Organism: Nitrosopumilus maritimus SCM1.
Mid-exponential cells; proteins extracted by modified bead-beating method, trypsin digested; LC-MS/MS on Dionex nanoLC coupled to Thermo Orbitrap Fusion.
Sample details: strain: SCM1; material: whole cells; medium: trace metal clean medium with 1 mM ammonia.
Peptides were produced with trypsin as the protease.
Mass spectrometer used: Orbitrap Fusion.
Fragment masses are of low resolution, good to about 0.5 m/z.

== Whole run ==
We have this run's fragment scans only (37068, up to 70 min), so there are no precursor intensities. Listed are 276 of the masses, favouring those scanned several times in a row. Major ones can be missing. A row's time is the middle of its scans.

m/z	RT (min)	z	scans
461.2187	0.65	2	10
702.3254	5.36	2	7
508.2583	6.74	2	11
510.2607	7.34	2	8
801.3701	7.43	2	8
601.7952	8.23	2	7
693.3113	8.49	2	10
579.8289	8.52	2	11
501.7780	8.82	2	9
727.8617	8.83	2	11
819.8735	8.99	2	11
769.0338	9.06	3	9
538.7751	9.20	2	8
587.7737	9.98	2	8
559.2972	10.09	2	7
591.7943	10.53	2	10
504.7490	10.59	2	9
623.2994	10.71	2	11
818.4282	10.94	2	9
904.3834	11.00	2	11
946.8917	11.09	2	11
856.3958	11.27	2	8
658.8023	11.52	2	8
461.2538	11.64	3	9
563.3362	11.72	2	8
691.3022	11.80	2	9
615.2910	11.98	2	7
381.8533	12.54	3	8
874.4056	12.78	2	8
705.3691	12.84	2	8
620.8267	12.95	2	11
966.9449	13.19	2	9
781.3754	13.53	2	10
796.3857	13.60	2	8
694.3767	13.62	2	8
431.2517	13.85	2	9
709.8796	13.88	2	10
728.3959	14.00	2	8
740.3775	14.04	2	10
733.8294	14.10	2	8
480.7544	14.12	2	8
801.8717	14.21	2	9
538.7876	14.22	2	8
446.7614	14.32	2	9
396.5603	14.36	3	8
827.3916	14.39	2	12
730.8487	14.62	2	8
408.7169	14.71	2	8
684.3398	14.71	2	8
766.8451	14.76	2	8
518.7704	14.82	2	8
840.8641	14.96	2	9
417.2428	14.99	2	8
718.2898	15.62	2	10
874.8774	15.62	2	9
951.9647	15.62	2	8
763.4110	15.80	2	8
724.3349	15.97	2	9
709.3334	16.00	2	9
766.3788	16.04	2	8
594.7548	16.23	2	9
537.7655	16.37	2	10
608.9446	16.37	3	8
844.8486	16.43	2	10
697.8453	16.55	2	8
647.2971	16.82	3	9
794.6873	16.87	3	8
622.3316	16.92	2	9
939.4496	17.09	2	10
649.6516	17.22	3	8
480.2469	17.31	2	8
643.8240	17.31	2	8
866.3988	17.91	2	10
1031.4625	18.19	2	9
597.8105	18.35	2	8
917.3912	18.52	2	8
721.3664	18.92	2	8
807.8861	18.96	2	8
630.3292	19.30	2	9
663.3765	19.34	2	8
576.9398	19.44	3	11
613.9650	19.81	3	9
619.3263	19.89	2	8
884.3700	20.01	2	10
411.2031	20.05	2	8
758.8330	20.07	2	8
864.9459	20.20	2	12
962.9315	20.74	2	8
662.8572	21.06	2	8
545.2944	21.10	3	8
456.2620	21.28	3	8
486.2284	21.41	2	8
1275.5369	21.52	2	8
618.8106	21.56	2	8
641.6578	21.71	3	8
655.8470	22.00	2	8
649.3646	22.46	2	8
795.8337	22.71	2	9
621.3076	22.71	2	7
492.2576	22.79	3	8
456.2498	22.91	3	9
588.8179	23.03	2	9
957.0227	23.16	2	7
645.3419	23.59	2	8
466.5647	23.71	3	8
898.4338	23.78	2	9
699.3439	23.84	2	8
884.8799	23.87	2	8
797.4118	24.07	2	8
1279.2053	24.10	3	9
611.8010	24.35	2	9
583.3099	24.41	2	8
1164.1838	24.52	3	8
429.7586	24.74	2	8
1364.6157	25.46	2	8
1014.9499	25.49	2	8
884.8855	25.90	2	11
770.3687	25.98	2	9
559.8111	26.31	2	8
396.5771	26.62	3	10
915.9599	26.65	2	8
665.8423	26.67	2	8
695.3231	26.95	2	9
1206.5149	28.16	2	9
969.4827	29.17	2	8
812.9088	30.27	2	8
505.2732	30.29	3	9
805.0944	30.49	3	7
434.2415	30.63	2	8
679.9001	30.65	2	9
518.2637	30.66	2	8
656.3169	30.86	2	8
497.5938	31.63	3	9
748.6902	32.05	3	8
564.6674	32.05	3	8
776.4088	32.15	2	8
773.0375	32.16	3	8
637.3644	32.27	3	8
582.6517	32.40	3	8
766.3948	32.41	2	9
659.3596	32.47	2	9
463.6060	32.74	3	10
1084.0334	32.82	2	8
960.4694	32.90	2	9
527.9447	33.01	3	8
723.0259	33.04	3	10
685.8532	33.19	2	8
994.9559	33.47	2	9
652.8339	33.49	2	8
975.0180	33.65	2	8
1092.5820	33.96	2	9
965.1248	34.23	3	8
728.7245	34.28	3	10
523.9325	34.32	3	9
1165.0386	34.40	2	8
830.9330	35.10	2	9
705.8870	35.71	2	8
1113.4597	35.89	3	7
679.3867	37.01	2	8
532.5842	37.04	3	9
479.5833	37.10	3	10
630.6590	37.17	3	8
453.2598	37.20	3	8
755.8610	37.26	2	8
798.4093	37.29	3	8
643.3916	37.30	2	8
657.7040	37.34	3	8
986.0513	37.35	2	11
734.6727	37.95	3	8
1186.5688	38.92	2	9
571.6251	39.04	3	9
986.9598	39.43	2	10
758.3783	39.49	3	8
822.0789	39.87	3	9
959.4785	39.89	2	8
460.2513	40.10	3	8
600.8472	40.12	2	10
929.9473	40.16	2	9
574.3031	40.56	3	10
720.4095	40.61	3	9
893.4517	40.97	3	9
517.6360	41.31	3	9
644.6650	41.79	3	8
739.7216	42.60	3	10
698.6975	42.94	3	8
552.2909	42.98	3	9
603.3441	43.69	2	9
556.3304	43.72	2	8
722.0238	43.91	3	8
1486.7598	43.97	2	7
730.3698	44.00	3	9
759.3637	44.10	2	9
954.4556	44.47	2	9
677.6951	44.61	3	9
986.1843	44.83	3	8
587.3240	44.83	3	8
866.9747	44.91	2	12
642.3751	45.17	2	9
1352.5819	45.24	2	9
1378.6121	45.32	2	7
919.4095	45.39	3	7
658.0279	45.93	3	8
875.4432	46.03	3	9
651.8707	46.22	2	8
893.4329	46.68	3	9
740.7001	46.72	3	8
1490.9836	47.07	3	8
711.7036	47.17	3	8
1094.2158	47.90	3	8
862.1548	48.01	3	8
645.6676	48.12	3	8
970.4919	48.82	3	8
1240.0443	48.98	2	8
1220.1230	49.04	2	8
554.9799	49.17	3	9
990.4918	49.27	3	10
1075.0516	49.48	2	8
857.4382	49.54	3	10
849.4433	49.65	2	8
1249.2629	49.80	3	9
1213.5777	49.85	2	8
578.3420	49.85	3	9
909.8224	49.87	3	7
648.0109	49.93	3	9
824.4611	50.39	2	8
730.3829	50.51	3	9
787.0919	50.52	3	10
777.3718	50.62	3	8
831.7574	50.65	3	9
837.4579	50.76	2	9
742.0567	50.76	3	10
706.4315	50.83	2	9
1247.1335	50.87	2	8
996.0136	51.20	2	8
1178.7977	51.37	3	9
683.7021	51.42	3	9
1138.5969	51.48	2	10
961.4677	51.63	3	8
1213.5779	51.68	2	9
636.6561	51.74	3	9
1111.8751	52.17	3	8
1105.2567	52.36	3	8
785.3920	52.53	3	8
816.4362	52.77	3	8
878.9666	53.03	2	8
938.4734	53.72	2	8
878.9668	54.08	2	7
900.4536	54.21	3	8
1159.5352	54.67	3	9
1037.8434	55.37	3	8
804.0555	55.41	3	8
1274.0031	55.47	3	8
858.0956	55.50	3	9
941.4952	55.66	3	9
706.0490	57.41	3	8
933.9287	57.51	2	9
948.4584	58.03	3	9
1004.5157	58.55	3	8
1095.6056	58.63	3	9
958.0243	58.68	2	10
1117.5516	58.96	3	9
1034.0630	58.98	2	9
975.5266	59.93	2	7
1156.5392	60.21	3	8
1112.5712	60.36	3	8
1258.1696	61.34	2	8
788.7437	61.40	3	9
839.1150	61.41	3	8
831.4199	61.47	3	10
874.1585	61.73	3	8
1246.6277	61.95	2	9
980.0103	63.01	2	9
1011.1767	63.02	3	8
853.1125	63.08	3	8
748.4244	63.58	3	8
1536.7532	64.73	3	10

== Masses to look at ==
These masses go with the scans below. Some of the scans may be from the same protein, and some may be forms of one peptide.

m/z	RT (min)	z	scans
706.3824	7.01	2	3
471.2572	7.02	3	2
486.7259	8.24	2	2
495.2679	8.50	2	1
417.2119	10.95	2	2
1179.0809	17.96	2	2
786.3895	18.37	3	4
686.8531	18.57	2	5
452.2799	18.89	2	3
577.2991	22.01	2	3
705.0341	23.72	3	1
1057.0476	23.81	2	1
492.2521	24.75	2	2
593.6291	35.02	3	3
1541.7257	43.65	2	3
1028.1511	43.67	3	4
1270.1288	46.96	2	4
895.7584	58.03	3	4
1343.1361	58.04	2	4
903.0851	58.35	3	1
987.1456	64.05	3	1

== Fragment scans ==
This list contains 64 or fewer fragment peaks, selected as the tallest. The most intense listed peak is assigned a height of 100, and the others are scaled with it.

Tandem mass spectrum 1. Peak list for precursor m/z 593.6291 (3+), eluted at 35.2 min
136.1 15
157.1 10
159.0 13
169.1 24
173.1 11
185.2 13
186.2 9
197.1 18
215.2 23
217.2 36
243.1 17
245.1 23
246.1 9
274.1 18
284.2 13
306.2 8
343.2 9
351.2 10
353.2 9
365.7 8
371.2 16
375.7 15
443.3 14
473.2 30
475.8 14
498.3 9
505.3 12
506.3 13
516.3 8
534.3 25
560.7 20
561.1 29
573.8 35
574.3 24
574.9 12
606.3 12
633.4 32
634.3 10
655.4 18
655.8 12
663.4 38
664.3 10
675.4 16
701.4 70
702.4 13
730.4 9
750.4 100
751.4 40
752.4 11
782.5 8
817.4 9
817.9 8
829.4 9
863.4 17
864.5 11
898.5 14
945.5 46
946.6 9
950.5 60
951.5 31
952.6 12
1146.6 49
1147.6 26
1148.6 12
Proposed peptide: VPSWYPVSISGYHMR 99%
Source protein: Methylmalonyl-CoA mutase, large subunit (Nmar_0954, A9A2D9)
Assignments:
  136.1 imm(Y)
  157.1 y1-H2O
  159.0 imm(W)
  169.1 a2
  197.1 b2
  284.2 b3
  306.2 y2
  375.7 y6++
  443.3 y3
  475.8 y8++
  506.3 b9-H2O++
  573.8 y10++
  606.3 y4
  633.4 b5
  634.3 b5 M+1
  655.4 y11++
  663.4 y5
  664.3 y5 M+1
  730.4 b6
  750.4 y6
  751.4 y6 M+1
  829.4 b7
  863.4 y7
  864.5 y7 M+1
  898.5 b8-H2O
  950.5 y8
  951.5 y8 M+1
  1146.6 y10
  1147.6 y10 M+1

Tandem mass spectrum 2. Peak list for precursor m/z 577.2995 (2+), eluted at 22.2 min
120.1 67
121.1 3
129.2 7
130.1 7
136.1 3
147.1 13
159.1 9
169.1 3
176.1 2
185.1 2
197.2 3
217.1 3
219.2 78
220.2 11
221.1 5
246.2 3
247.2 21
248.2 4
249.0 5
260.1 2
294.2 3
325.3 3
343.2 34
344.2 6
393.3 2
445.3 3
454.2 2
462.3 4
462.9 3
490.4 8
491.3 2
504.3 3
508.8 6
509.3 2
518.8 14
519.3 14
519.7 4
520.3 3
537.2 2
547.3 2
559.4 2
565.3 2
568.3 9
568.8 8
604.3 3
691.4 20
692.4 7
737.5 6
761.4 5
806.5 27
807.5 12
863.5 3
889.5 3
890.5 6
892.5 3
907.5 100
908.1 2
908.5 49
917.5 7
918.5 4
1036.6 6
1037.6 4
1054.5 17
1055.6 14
Proposed peptide: VFTDSNFPVK 99%
Source protein: Methylmalonyl-CoA mutase, large subunit (Nmar_0954, A9A2D9)
Assignments:
  120.1 imm(F)
  129.2 y1-H2O
  130.1 y1-NH3
  147.1 y1
  219.2 a2
  246.2 y2
  247.2 b2
  325.3 y3-H2O
  343.2 y3
  445.3 b4-H2O
  454.2 y8++
  490.4 y4
  491.3 y4 M+1
  518.8 y9-H2O++
  568.3 parent-H2O++
  604.3 y5
  691.4 y6
  692.4 y6 M+1
  806.5 y7
  807.5 y7 M+1
  889.5 y8-H2O
  907.5 y8
  1036.6 y9-H2O
  1054.5 y9
  1055.6 y9 M+1

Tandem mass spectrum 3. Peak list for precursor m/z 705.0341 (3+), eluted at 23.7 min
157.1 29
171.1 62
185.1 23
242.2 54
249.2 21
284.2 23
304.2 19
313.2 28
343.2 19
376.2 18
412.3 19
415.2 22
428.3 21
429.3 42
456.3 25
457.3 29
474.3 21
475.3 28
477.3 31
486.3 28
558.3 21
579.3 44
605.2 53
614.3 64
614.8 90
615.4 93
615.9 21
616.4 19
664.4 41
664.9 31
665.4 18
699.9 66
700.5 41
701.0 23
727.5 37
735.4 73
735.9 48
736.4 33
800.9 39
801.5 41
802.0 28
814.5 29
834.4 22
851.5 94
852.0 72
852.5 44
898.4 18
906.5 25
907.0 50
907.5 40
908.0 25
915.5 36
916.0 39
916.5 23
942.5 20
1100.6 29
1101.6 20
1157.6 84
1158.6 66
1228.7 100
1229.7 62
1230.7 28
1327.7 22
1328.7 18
Proposed peptide: VAIQTMAAVAGGTQSLHTNSR 99%
Source protein: Methylmalonyl-CoA mutase, large subunit (Nmar_0954, A9A2D9)
Assignments:
  157.1 y1-H2O
  171.1 b2
  284.2 b3
  376.2 y3
  412.3 b4
  477.3 y4
  579.3 y11++
  614.3 y5
  614.8 y12++
  664.4 y13++
  699.9 y14++
  727.5 y6
  735.4 y15++
  800.9 y16++
  814.5 y7
  851.5 y17++
  906.5 y18-H2O++
  915.5 y18++
  942.5 y8
  1100.6 y10
  1101.6 y10 M+1
  1157.6 y11
  1158.6 y11 M+1
  1228.7 y12
  1229.7 y12 M+1
  1327.7 y13
  1328.7 y13 M+1

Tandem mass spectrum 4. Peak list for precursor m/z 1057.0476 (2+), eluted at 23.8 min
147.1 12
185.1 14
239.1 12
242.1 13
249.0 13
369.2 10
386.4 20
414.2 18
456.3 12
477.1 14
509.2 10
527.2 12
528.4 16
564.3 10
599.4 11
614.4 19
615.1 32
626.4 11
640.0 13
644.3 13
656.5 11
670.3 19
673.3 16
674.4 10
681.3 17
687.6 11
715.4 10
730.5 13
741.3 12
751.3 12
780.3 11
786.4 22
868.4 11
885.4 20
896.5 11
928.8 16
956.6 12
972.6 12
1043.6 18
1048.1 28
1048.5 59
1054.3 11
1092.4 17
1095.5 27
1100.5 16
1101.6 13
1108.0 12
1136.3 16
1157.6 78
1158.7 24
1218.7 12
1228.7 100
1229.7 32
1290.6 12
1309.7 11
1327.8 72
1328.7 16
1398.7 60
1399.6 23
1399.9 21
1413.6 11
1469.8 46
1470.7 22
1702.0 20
The same neutral mass as scan 3, at another charge and at about the same time. Recurring here: scan 3's y4, y5, y10, y11, y12, y12++ and y13.
Proposed peptide: VAIQTMAAVAGGTQSLHTNSR 99%
Source protein: Methylmalonyl-CoA mutase, large subunit (Nmar_0954, A9A2D9)
Assignments:
  477.1 y4
  614.4 y5
  615.1 y12++
  626.4 b6-H2O
  644.3 b6
  687.6 a7
  715.4 b7
  786.4 b8
  868.4 b9-NH3
  885.4 b9
  956.6 b10
  1043.6 y9
  1048.1 parent-H2O++
  1100.5 y10
  1101.6 y10 M+1
  1157.6 y11
  1158.7 y11 M+1
  1228.7 y12
  1229.7 y12 M+1
  1309.7 y13-H2O
  1327.8 y13
  1328.7 y13 M+1
  1398.7 y14
  1399.6 y14 M+1
  1469.8 y15
  1470.7 y15 M+1
  1702.0 y17

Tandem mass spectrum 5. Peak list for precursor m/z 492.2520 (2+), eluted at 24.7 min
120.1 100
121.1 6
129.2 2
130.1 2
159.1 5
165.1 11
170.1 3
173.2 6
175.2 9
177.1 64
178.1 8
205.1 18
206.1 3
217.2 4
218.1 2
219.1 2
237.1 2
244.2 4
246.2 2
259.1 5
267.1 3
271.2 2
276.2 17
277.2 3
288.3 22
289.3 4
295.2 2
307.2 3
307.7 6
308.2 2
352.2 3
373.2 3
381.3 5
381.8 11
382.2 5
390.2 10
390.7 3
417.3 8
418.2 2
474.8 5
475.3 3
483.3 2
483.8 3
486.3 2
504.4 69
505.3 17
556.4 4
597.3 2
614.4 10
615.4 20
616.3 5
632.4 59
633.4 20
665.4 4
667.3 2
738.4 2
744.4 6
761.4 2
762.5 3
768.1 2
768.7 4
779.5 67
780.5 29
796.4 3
Proposed peptide: GFFQSEIR 99%
Source protein: Methylmalonyl-CoA mutase, large subunit (Nmar_0954, A9A2D9)
Assignments:
  120.1 imm(F)
  175.2 y1
  177.1 a2
  205.1 b2
  288.3 y2
  352.2 b3
  390.2 y6++
  417.3 y3
  418.2 y3 M+1
  486.3 y4-H2O
  504.4 y4
  505.3 y4 M+1
  614.4 y5-H2O
  615.4 y5-NH3
  616.3 y5-NH3 M+1
  632.4 y5
  633.4 y5 M+1
  761.4 y6-H2O
  762.5 y6-NH3
  779.5 y6
  780.5 y6 M+1

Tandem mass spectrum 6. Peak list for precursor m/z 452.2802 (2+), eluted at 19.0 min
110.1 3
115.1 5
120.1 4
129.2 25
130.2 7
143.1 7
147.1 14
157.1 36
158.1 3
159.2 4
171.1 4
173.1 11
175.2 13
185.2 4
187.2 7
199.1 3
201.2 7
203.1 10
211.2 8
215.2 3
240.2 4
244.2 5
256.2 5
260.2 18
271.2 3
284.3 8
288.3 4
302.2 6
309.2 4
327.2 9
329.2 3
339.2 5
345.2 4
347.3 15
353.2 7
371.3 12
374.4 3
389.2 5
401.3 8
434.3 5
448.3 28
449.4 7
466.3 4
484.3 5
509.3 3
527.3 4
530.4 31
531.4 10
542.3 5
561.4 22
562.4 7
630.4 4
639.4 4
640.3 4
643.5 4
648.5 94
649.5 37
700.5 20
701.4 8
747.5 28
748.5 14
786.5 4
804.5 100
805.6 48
Proposed peptide: VGVSITSIK 99%
Source protein: Methylmalonyl-CoA mutase, large subunit (Nmar_0954, A9A2D9)
Assignments:
  129.2 a2 or y1-H2O
  147.1 y1
  157.1 b2
  256.2 b3
  260.2 y2
  347.3 y3
  448.3 y4
  449.4 y4 M+1
  561.4 y5
  562.4 y5 M+1
  630.4 y6-H2O
  648.5 y6
  649.5 y6 M+1
  747.5 y7
  748.5 y7 M+1
  786.5 y8-H2O
  804.5 y8
  805.6 y8 M+1

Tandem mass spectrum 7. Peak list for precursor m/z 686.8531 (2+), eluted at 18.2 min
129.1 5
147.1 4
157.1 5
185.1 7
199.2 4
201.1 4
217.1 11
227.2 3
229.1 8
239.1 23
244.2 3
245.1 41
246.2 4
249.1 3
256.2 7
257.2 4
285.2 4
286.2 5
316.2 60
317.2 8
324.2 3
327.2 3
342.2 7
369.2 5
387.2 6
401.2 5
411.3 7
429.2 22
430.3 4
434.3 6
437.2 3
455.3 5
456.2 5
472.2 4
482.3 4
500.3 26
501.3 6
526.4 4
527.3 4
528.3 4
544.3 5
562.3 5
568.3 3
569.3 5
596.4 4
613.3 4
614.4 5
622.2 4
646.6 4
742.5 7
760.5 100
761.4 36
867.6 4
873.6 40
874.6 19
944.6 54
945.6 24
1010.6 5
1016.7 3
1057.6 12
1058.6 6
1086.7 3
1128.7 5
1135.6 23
Proposed peptide: DEALALPTQESAK 99%
Source protein: Methylmalonyl-CoA mutase, large subunit (Nmar_0954, A9A2D9)
Assignments:
  129.1 y1-H2O
  147.1 y1
  217.1 a2
  227.2 b2-H2O
  245.1 b2
  316.2 b3
  401.2 a4
  411.3 b4-H2O
  429.2 b4
  430.3 b4 M+1
  434.3 y4
  472.2 a5
  482.3 b5-H2O
  500.3 b5
  501.3 b5 M+1
  544.3 y5-H2O
  562.3 y5
  613.3 b6
  742.5 y7-H2O
  760.5 y7
  761.4 y7 M+1
  873.6 y8
  874.6 y8 M+1
  944.6 y9
  945.6 y9 M+1
  1057.6 y10
  1058.6 y10 M+1
  1128.7 y11

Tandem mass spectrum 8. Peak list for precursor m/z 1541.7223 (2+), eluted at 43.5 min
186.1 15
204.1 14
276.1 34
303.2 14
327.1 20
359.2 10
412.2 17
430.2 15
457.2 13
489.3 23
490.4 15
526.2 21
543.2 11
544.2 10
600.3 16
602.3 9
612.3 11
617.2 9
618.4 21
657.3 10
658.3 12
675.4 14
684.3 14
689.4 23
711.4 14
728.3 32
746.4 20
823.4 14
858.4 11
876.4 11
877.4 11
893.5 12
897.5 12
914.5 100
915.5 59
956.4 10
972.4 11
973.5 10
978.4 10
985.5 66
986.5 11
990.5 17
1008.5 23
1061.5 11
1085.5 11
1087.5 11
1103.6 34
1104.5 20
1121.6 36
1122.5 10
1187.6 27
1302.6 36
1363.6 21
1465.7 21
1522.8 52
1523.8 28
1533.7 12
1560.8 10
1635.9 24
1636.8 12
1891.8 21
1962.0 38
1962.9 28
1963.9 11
Proposed peptide: GQTGLSMAFDLPTQIGYDSDAPQAEGEVGK 99%
Source protein: Methylmalonyl-CoA mutase, large subunit (Nmar_0954, A9A2D9)
Assignments:
  186.1 b2
  204.1 y2
  303.2 y3
  327.1 b4-NH3
  457.2 b5
  489.3 y5
  526.2 b6-H2O
  600.3 y6-H2O
  618.4 y6
  657.3 b7-H2O
  658.3 b7-NH3
  675.4 b7
  689.4 y7
  728.3 b8-H2O
  746.4 b8
  876.4 b9-NH3
  893.5 b9
  897.5 y9-NH3
  914.5 y9
  915.5 y9 M+1
  985.5 y10
  986.5 y10 M+1
  990.5 b10-H2O
  1008.5 b10
  1103.6 b11-H2O
  1121.6 b11
  1122.5 b11 M+1
  1187.6 y12
  1302.6 y13
  1465.7 y14
  1522.8 y15
  1523.8 y15 M+1
  1560.8 b15
  1635.9 y16
  1636.8 y16 M+1
  1962.0 y19
  1962.9 y19 M+1

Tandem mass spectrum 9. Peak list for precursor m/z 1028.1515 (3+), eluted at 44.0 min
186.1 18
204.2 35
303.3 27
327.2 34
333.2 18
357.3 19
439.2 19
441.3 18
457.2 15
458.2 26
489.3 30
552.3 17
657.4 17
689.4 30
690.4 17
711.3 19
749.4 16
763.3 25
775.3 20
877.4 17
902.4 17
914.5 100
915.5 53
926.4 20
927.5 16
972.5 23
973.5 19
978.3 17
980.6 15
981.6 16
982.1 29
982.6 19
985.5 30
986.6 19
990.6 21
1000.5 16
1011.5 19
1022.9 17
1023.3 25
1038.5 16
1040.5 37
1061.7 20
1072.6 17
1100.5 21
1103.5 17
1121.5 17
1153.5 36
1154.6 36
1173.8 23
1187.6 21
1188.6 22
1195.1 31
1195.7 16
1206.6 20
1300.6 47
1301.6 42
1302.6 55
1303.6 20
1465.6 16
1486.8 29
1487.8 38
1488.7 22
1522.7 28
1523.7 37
Same neutral mass as scan 8, at another charge. The peaks in common include that scan's y5, y7, y9, y10, y12, y13, y14 and y15.
Proposed peptide: GQTGLSMAFDLPTQIGYDSDAPQAEGEVGK 90%
Source protein: Methylmalonyl-CoA mutase, large subunit (Nmar_0954, A9A2D9)
Assignments:
  186.1 b2
  204.2 y2
  303.3 y3
  327.2 b4-NH3
  439.2 b5-H2O
  457.2 b5
  489.3 y5
  657.4 b7-H2O
  689.4 y7
  690.4 y7 M+1
  914.5 y9
  915.5 y9 M+1
  972.5 y19-H2O++
  981.6 y19++
  985.5 y10
  986.6 y10 M+1
  1040.5 b20-H2O++
  1100.5 y11
  1103.5 b11-H2O
  1121.5 b11
  1187.6 y12
  1188.6 b23-H2O++
  1195.7 y23-H2O++
  1302.6 y13
  1303.6 y13 M+1
  1465.6 y14
  1522.7 y15

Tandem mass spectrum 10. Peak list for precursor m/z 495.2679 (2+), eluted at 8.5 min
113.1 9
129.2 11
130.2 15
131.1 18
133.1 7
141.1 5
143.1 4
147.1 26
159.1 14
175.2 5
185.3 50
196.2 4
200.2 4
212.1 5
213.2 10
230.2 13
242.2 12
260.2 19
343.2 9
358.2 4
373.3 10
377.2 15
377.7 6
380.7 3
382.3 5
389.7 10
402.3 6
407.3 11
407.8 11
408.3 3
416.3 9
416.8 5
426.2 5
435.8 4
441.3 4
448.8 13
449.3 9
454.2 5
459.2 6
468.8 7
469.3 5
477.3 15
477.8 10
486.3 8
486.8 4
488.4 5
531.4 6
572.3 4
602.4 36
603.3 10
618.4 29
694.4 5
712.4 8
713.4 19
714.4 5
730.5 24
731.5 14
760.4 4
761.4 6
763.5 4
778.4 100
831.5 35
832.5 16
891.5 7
Proposed peptide: GTTQNDILK 99%
Source protein: Methylmalonyl-CoA mutase, large subunit (Nmar_0954, A9A2D9)
Assignments:
  129.2 y1-H2O
  130.2 y1-NH3
  131.1 a2
  141.1 b2-H2O
  147.1 y1
  159.1 b2
  242.2 b3-H2O or y2-H2O
  260.2 y2 or b3
  373.3 y3
  407.3 y7-H2O++
  416.3 y7++
  486.3 parent-H2O++
  488.4 y4
  602.4 y5
  603.3 y5 M+1
  712.4 y6-H2O or b7-H2O
  713.4 y6-NH3 or b7-NH3
  730.5 y6
  731.5 y6 M+1
  831.5 y7
  832.5 y7 M+1

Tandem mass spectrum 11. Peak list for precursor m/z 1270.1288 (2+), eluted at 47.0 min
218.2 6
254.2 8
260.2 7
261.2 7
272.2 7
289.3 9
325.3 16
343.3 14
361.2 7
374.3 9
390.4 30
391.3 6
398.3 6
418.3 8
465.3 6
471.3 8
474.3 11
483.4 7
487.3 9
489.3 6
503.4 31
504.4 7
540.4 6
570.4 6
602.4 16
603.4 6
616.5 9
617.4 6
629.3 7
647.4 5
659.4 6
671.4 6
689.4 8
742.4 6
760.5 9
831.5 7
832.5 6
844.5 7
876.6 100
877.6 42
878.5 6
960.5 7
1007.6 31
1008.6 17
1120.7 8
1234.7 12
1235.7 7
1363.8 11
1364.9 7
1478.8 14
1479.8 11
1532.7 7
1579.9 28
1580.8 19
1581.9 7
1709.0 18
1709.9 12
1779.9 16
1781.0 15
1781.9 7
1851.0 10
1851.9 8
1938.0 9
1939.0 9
Proposed peptide: ALSAMQSAAETDENLMPYIITAAK 99%
Source protein: Methylmalonyl-CoA mutase, large subunit (Nmar_0954, A9A2D9)
Assignments:
  218.2 y2
  254.2 b3-H2O
  289.3 y3
  325.3 b4-H2O
  343.3 b4
  390.4 y4
  391.3 y4 M+1
  474.3 b5
  503.4 y5
  504.4 y5 M+1
  602.4 b6
  603.4 b6 M+1
  616.5 y6
  671.4 b7-H2O
  689.4 b7
  742.4 b8-H2O
  760.5 b8
  831.5 b9
  876.6 y8
  877.6 y8 M+1
  960.5 b10
  1007.6 y9
  1008.6 y9 M+1
  1120.7 y10
  1234.7 y11
  1235.7 y11 M+1
  1363.8 y12
  1364.9 y12 M+1
  1478.8 y13
  1479.8 y13 M+1
  1532.7 b15
  1579.9 y14
  1580.8 y14 M+1
  1709.0 y15
  1709.9 y15 M+1
  1779.9 y16
  1781.0 y16 M+1
  1851.0 y17
  1851.9 y17 M+1
  1938.0 y18
  1939.0 y18 M+1

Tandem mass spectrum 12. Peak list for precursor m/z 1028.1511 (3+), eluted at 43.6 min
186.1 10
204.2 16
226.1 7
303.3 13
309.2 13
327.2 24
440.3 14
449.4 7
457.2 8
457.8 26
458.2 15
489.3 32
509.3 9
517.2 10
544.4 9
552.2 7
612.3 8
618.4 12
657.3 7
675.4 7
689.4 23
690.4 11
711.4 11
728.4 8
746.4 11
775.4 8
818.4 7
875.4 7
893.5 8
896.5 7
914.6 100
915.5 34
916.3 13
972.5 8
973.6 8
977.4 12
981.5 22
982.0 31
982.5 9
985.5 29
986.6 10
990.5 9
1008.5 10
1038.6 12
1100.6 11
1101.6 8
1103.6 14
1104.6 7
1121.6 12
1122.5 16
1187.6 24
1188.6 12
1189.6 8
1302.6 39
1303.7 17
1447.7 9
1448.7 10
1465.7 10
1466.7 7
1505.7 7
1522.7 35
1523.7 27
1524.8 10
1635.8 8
Same precursor as scan 9 and at about the same time. The peaks in common include that scan's y9, y10, y11, y12, y13, y14, y15 and y19++.
Proposed peptide: GQTGLSMAFDLPTQIGYDSDAPQAEGEVGK 99%
Source protein: Methylmalonyl-CoA mutase, large subunit (Nmar_0954, A9A2D9)
Assignments:
  186.1 b2
  204.2 y2
  303.3 y3
  327.2 b4-NH3
  440.3 b5-NH3
  457.2 b5
  457.8 y9++
  489.3 y5
  544.4 b6
  618.4 y6
  657.3 b7-H2O
  675.4 b7
  689.4 y7
  690.4 y7 M+1
  728.4 b8-H2O
  746.4 b8
  818.4 y16++
  875.4 b9-H2O
  893.5 b9
  896.5 y9-H2O
  914.6 y9
  915.5 y9 M+1
  972.5 y19-H2O++
  981.5 y19++
  985.5 y10
  986.6 y10 M+1
  990.5 b10-H2O
  1008.5 b10
  1100.6 y11
  1101.6 y11 M+1
  1103.6 b11-H2O
  1121.6 b11
  1187.6 y12
  1188.6 y12 M+1
  1302.6 y13
  1303.7 y13 M+1
  1447.7 b14
  1448.7 y14-NH3
  1465.7 y14
  1466.7 y14 M+1
  1505.7 y15-NH3
  1522.7 y15
  1523.7 y15 M+1
  1635.8 y16

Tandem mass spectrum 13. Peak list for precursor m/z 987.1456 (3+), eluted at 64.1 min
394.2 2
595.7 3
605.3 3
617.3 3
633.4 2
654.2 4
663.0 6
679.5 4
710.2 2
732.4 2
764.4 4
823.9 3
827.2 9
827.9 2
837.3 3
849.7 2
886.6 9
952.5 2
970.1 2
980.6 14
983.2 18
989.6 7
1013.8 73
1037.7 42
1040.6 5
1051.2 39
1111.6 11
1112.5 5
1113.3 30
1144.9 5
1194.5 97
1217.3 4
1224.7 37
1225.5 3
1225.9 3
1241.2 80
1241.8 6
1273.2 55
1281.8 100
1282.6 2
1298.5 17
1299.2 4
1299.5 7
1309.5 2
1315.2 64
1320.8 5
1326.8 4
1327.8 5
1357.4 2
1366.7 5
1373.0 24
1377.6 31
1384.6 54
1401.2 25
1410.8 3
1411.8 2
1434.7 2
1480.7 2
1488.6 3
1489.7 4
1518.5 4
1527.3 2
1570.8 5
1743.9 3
Proposed peptide: EAGC[Carbamidomethyl]TATQEVAFTLANAIAYIQTC[Carbamidomethyl]LDK 60%; else none of these 40%
Source protein: Methylmalonyl-CoA mutase, large subunit (Nmar_0954, A9A2D9), if the peptide is right
Assignments:
  764.4 y6
  823.9 b16-H2O++
  1040.6 y8
  1111.6 y9
  1112.5 y9 M+1
  1224.7 y10
  1366.7 b13
  1480.7 y13

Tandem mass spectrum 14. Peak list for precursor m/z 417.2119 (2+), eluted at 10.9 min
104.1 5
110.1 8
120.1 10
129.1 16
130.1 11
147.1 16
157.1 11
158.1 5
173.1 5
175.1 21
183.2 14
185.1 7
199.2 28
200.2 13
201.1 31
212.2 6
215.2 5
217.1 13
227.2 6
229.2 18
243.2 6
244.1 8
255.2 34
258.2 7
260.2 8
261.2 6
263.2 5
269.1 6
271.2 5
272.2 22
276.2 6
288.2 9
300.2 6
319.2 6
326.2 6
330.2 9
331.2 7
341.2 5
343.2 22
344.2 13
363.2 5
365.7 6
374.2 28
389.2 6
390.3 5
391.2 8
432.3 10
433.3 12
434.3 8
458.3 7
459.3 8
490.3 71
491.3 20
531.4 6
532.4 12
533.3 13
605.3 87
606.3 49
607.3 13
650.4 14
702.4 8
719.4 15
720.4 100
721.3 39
Proposed peptide: IDDFAPR 99%
Source protein: Methylmalonyl-CoA mutase, large subunit (Nmar_0954, A9A2D9)
Assignments:
  120.1 imm(F)
  157.1 y1-H2O
  175.1 y1
  201.1 a2
  229.2 b2
  255.2 y2-NH3
  272.2 y2
  343.2 y3
  344.2 b3
  490.3 y4
  605.3 y5
  702.4 y6-H2O
  720.4 y6
  721.3 y6 M+1

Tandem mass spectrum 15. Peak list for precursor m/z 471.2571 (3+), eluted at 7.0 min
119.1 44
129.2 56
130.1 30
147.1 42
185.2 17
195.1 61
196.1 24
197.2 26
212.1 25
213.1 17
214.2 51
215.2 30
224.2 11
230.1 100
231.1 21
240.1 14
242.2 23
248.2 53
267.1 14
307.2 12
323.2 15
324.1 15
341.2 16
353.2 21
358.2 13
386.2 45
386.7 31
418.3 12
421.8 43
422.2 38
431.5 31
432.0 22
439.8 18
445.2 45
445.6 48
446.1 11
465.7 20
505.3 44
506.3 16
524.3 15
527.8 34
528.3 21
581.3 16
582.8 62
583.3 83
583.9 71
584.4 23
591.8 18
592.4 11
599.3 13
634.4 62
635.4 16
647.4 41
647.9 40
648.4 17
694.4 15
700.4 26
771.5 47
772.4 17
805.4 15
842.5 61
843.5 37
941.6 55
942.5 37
Proposed peptide: TQQIVAHESGITK 99%
Source protein: Methylmalonyl-CoA mutase, large subunit (Nmar_0954, A9A2D9)
Assignments:
  129.2 y1-H2O
  147.1 y1
  212.1 b2-H2O
  230.1 b2
  248.2 y2
  341.2 b3-NH3
  358.2 b3
  386.2 y7++
  418.3 y4
  421.8 y8++
  505.3 y5
  506.3 y5 M+1
  527.8 y10++
  582.8 b11++
  591.8 y11++
  634.4 y6
  635.4 y6 M+1
  771.5 y7
  772.4 y7 M+1
  842.5 y8
  843.5 y8 M+1
  941.6 y9
  942.5 y9 M+1

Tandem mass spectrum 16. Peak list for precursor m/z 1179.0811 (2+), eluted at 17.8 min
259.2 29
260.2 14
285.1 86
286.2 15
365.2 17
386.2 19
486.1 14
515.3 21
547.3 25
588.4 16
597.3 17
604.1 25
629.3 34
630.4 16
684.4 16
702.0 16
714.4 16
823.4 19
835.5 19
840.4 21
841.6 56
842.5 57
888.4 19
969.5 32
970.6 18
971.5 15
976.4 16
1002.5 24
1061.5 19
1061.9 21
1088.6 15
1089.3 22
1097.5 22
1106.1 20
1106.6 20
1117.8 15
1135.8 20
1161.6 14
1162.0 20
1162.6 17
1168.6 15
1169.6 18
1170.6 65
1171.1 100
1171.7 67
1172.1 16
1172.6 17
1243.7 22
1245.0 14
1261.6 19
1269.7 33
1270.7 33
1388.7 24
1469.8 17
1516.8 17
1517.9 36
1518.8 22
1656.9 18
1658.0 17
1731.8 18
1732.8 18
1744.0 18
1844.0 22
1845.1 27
Proposed peptide: FHTQTSGESLTAQQPDNNIIR 99%
Source protein: Methylmalonyl-CoA mutase, large subunit (Nmar_0954, A9A2D9)
Assignments:
  285.1 b2
  386.2 b3
  515.3 y4
  597.3 b5-H2O
  629.3 y5
  630.4 y5 M+1
  684.4 b6-H2O
  841.6 y7
  888.4 b8
  969.5 y8
  970.6 y8 M+1
  1088.6 b10
  1097.5 y9
  1161.6 a11
  1168.6 y10
  1171.7 b11-H2O
  1243.7 b12-NH3
  1269.7 y11
  1388.7 b13
  1469.8 y13
  1516.8 b14
  1844.0 y17
  1845.1 y17 M+1

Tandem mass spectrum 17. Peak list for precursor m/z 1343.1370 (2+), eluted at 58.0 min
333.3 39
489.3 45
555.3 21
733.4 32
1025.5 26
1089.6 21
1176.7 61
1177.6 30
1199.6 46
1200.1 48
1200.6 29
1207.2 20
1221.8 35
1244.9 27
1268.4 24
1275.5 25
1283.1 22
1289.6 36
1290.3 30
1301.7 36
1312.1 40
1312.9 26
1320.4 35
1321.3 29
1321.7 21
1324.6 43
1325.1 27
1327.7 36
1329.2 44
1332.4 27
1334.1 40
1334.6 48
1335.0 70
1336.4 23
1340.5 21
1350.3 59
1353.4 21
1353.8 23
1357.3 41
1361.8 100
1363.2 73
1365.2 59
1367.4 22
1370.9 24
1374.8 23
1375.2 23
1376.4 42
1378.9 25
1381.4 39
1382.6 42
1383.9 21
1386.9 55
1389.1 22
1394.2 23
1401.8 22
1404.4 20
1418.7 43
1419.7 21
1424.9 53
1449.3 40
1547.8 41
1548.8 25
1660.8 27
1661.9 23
Proposed peptide: TADPLGGSYYLEELSDQIEDGVWK 90%
Source protein: Methylmalonyl-CoA mutase, large subunit (Nmar_0954, A9A2D9)
Assignments:
  333.3 y2
  489.3 y4
  555.3 b6
  733.4 y6
  1025.5 b10
  1089.6 y9
  1176.7 y10
  1177.6 y10 M+1
  1199.6 y21++
  1289.6 y11
  1334.1 parent-H2O++
  1335.0 parent-NH3++
  1401.8 y12-NH3
  1418.7 y12
  1419.7 y12 M+1
  1547.8 y13
  1548.8 y13 M+1
  1660.8 y14
  1661.9 y14 M+1

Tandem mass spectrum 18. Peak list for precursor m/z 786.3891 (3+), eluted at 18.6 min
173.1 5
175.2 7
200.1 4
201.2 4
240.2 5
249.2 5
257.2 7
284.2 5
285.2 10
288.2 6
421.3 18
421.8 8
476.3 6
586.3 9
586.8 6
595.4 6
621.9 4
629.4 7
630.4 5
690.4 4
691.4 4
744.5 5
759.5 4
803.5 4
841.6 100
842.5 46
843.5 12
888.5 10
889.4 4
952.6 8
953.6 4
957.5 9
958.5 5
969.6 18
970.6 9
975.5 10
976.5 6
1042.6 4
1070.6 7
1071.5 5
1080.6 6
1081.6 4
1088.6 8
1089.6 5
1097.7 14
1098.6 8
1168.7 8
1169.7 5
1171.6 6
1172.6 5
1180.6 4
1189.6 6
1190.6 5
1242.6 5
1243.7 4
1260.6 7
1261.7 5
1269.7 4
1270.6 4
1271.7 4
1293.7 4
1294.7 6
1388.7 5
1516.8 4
The same neutral mass as scan 16, in a different charge state. Shared peaks include scan 16's b13, b14, y5, y7, y8, y9, y10 and y11.
Proposed peptide: FHTQTSGESLTAQQPDNNIIR 99%
Source protein: Methylmalonyl-CoA mutase, large subunit (Nmar_0954, A9A2D9)
Assignments:
  175.2 y1
  201.2 y3++
  257.2 a2
  285.2 b2
  288.2 y2
  421.3 y7++
  586.3 b11-H2O++
  595.4 b11++
  621.9 b12-H2O++
  629.4 y5
  744.5 y6
  759.5 b7
  841.6 y7
  842.5 y7 M+1
  888.5 b8
  889.4 b8 M+1
  952.6 y8-NH3
  953.6 y8-NH3 M+1
  957.5 b9-H2O
  969.6 y8
  970.6 y8 M+1
  975.5 b9
  976.5 b9 M+1
  1070.6 b10-H2O
  1080.6 y9-NH3
  1081.6 y9-NH3 M+1
  1088.6 b10
  1089.6 b10 M+1
  1097.7 y9
  1098.6 y9 M+1
  1168.7 y10
  1169.7 y10 M+1
  1171.6 b11-H2O
  1189.6 b11
  1190.6 b11 M+1
  1242.6 b12-H2O
  1260.6 b12
  1261.7 b12 M+1
  1269.7 y11
  1270.6 y11 M+1
  1388.7 b13
  1516.8 b14

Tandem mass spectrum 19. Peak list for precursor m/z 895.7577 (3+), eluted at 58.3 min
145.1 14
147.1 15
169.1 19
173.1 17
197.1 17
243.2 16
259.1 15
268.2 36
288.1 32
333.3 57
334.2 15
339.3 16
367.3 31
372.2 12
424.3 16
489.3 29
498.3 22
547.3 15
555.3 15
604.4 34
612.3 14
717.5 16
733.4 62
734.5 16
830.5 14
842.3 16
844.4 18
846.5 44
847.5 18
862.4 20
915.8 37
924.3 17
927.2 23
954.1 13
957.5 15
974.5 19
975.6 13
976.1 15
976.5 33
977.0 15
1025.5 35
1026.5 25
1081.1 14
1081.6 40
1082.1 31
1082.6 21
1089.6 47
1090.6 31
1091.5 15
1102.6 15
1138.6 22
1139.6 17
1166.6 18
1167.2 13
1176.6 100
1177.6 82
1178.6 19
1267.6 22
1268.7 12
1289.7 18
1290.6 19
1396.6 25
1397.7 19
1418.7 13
The same neutral mass as scan 17, in a different charge state and at about the same time. The peaks in common include that scan's b10, y2, y4, y6, y9, y10, y11 and y12.
Proposed peptide: TADPLGGSYYLEELSDQIEDGVWK 99%
Source protein: Methylmalonyl-CoA mutase, large subunit (Nmar_0954, A9A2D9)
Assignments:
  147.1 y1
  173.1 b2
  288.1 b3
  333.3 y2
  367.3 y6++ or b4-H2O
  489.3 y4
  498.3 b5
  555.3 b6
  604.4 y5
  612.3 b7
  733.4 y6
  734.5 y6 M+1
  844.4 b9-H2O
  846.5 y7
  847.5 y7 M+1
  862.4 b9
  957.5 y8-NH3
  974.5 y8
  975.6 y8 M+1
  1025.5 b10
  1026.5 b10 M+1
  1089.6 y9
  1090.6 y9 M+1
  1138.6 b11
  1139.6 b11 M+1
  1176.6 y10
  1177.6 y10 M+1
  1267.6 b12
  1268.7 b12 M+1
  1289.7 y11
  1290.6 y11 M+1
  1396.6 b13
  1397.7 b13 M+1
  1418.7 y12

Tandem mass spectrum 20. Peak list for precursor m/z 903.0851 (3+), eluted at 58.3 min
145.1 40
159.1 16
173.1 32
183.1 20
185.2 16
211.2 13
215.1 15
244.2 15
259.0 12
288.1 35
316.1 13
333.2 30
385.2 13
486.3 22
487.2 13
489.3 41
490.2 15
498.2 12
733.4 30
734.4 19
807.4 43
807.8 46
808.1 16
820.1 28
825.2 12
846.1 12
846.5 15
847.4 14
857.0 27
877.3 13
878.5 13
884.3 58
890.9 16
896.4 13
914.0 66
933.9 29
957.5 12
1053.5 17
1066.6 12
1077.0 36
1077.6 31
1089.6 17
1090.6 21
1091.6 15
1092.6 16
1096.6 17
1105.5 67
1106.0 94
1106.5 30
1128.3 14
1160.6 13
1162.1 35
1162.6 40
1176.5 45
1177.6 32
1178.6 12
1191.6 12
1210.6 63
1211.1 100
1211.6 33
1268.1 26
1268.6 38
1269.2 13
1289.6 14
Proposed peptide: no peptide assigned

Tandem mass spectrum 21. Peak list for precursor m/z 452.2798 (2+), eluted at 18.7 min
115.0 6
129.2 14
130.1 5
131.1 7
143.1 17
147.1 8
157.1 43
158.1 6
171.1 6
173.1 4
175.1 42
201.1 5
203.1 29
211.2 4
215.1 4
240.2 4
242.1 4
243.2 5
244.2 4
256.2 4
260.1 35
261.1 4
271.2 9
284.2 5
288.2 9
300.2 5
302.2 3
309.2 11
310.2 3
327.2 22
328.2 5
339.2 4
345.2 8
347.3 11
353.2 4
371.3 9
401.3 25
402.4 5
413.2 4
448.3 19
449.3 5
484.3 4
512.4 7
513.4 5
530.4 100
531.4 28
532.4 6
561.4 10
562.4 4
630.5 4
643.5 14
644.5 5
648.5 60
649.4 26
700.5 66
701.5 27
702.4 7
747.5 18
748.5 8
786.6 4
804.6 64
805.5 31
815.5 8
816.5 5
Same precursor as scan 6 and at about the same time. Shared peaks include scan 6's y1, y2, y3, y4, y5, y6, y7 and y8.
Proposed peptide: VGVSITSIK 99%
Source protein: Methylmalonyl-CoA mutase, large subunit (Nmar_0954, A9A2D9)
Assignments:
  129.2 a2 or y1-H2O
  147.1 y1
  157.1 b2
  243.2 y2-NH3
  256.2 b3
  260.1 y2
  347.3 y3
  448.3 y4
  449.3 y4 M+1
  561.4 y5
  562.4 y5 M+1
  630.5 y6-H2O
  648.5 y6
  649.4 y6 M+1
  747.5 y7
  748.5 y7 M+1
  786.6 y8-H2O
  804.6 y8
  805.5 y8 M+1

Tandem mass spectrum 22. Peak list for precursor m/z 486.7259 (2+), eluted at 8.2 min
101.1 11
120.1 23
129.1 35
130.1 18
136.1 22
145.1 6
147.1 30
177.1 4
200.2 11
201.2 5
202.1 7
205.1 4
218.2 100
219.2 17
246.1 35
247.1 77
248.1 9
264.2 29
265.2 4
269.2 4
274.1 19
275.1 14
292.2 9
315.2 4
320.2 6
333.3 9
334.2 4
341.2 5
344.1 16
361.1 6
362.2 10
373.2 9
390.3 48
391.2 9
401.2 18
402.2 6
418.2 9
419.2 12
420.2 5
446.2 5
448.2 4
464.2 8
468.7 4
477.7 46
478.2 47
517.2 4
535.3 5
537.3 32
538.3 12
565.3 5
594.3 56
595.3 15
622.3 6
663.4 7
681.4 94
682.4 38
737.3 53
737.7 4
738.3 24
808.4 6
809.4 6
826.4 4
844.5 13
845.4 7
Proposed peptide: QYSGFGDAK 99%
Source protein: Methylmalonyl-CoA mutase, large subunit (Nmar_0954, A9A2D9)
Assignments:
  101.1 a1
  120.1 imm(F)
  129.1 y1-H2O
  136.1 imm(Y)
  147.1 y1
  200.2 y2-H2O
  218.2 y2
  264.2 a2
  269.2 y5++
  274.1 b2-H2O
  292.2 b2
  315.2 y3-H2O
  333.3 y3
  341.2 y7++
  361.1 b3-H2O
  362.2 b3-NH3
  373.2 y4-NH3
  390.3 y4
  391.2 y4 M+1
  418.2 b4-H2O
  419.2 b4-NH3
  477.7 parent-H2O++
  537.3 y5
  538.3 y5 M+1
  565.3 b5-H2O
  594.3 y6
  595.3 y6 M+1
  622.3 b6-H2O
  663.4 y7-H2O
  681.4 y7
  682.4 y7 M+1
  737.3 b7-H2O
  808.4 b8-H2O
  809.4 b8-NH3
  826.4 b8
  844.5 y8
  845.4 y8 M+1

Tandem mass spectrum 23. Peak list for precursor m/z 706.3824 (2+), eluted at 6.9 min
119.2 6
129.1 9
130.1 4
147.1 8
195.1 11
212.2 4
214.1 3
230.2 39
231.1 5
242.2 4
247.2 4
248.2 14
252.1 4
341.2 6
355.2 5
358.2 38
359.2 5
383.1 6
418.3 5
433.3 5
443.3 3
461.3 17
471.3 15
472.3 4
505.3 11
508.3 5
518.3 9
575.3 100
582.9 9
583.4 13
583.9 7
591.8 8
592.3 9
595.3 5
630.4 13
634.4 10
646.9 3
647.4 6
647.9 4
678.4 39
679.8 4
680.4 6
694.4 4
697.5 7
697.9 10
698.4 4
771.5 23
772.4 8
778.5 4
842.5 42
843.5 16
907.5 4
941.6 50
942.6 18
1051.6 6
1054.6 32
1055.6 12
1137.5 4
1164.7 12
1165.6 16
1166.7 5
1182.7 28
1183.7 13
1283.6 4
Same neutral mass as scan 15, at another charge and at about the same time. Shared peaks include scan 15's y1, y2, y4, y5, y6, y7, y8 and y9.
Proposed peptide: TQQIVAHESGITK 99%
Source protein: Methylmalonyl-CoA mutase, large subunit (Nmar_0954, A9A2D9)
Assignments:
  129.1 y1-H2O
  147.1 y1
  212.2 b2-H2O
  230.2 b2
  248.2 y2
  341.2 b3-NH3
  358.2 b3
  359.2 b3 M+1
  418.3 y4
  443.3 a4
  471.3 b4
  472.3 b4 M+1
  505.3 y5
  582.9 b11++ or y11-H2O++
  592.3 y11++
  634.4 y6
  646.9 y12-H2O++
  697.5 parent-H2O++
  771.5 y7
  772.4 y7 M+1
  778.5 b7
  842.5 y8
  843.5 y8 M+1
  907.5 b8
  941.6 y9
  942.6 y9 M+1
  1051.6 b10
  1054.6 y10
  1055.6 y10 M+1
  1164.7 b11
  1165.6 y11-NH3
  1166.7 y11-NH3 M+1
  1182.7 y11
  1183.7 y11 M+1

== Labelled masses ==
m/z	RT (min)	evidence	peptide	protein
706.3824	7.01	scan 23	TQQIVAHESGITK	Methylmalonyl-CoA mutase, large subunit (A9A2D9)
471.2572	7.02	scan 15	TQQIVAHESGITK	Methylmalonyl-CoA mutase, large subunit (A9A2D9)
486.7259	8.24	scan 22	QYSGFGDAK	Methylmalonyl-CoA mutase, large subunit (A9A2D9)
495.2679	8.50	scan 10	GTTQNDILK	Methylmalonyl-CoA mutase, large subunit (A9A2D9)
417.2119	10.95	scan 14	IDDFAPR	Methylmalonyl-CoA mutase, large subunit (A9A2D9)
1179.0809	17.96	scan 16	FHTQTSGESLTAQQPDNNIIR	Methylmalonyl-CoA mutase, large subunit (A9A2D9)
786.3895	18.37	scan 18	FHTQTSGESLTAQQPDNNIIR	Methylmalonyl-CoA mutase, large subunit (A9A2D9)
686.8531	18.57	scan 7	DEALALPTQESAK	Methylmalonyl-CoA mutase, large subunit (A9A2D9)
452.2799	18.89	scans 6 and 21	VGVSITSIK	Methylmalonyl-CoA mutase, large subunit (A9A2D9)
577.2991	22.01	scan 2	VFTDSNFPVK	Methylmalonyl-CoA mutase, large subunit (A9A2D9)
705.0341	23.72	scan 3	VAIQTMAAVAGGTQSLHTNSR	Methylmalonyl-CoA mutase, large subunit (A9A2D9)
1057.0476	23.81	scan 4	VAIQTMAAVAGGTQSLHTNSR	Methylmalonyl-CoA mutase, large subunit (A9A2D9)
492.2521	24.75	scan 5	GFFQSEIR	Methylmalonyl-CoA mutase, large subunit (A9A2D9)
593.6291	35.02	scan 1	VPSWYPVSISGYHMR	Methylmalonyl-CoA mutase, large subunit (A9A2D9)
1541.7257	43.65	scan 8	GQTGLSMAFDLPTQIGYDSDAPQAEGEVGK	Methylmalonyl-CoA mutase, large subunit (A9A2D9)
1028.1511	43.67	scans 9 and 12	GQTGLSMAFDLPTQIGYDSDAPQAEGEVGK	Methylmalonyl-CoA mutase, large subunit (A9A2D9)
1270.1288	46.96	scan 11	ALSAMQSAAETDENLMPYIITAAK	Methylmalonyl-CoA mutase, large subunit (A9A2D9)
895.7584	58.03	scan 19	TADPLGGSYYLEELSDQIEDGVWK	Methylmalonyl-CoA mutase, large subunit (A9A2D9)
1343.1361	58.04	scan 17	TADPLGGSYYLEELSDQIEDGVWK	Methylmalonyl-CoA mutase, large subunit (A9A2D9)
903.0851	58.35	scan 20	no label	-
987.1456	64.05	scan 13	EAGC[Carbamidomethyl]TATQEVAFTLANAIAYIQTC[Carbamidomethyl]LDK (uncertain)	Methylmalonyl-CoA mutase, large subunit (A9A2D9), if the peptide is right

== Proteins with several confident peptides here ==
- Scans 1, 2, 3, 4, 5, 6, 7, 8, 9, 10, 11, 12, 14, 15, 16, 17, 18, 19, 21, 22 and 23: 14 peptides of Methylmalonyl-CoA mutase, large subunit (Nmar_0954, A9A2D9). These scans cover residues 15-24, 62-70, 83-121, 168-176, 206-220, 251-257, 302-356, 361-397, 415-422 and 484-507 of its 532 residues. Scan 13 may belong here too.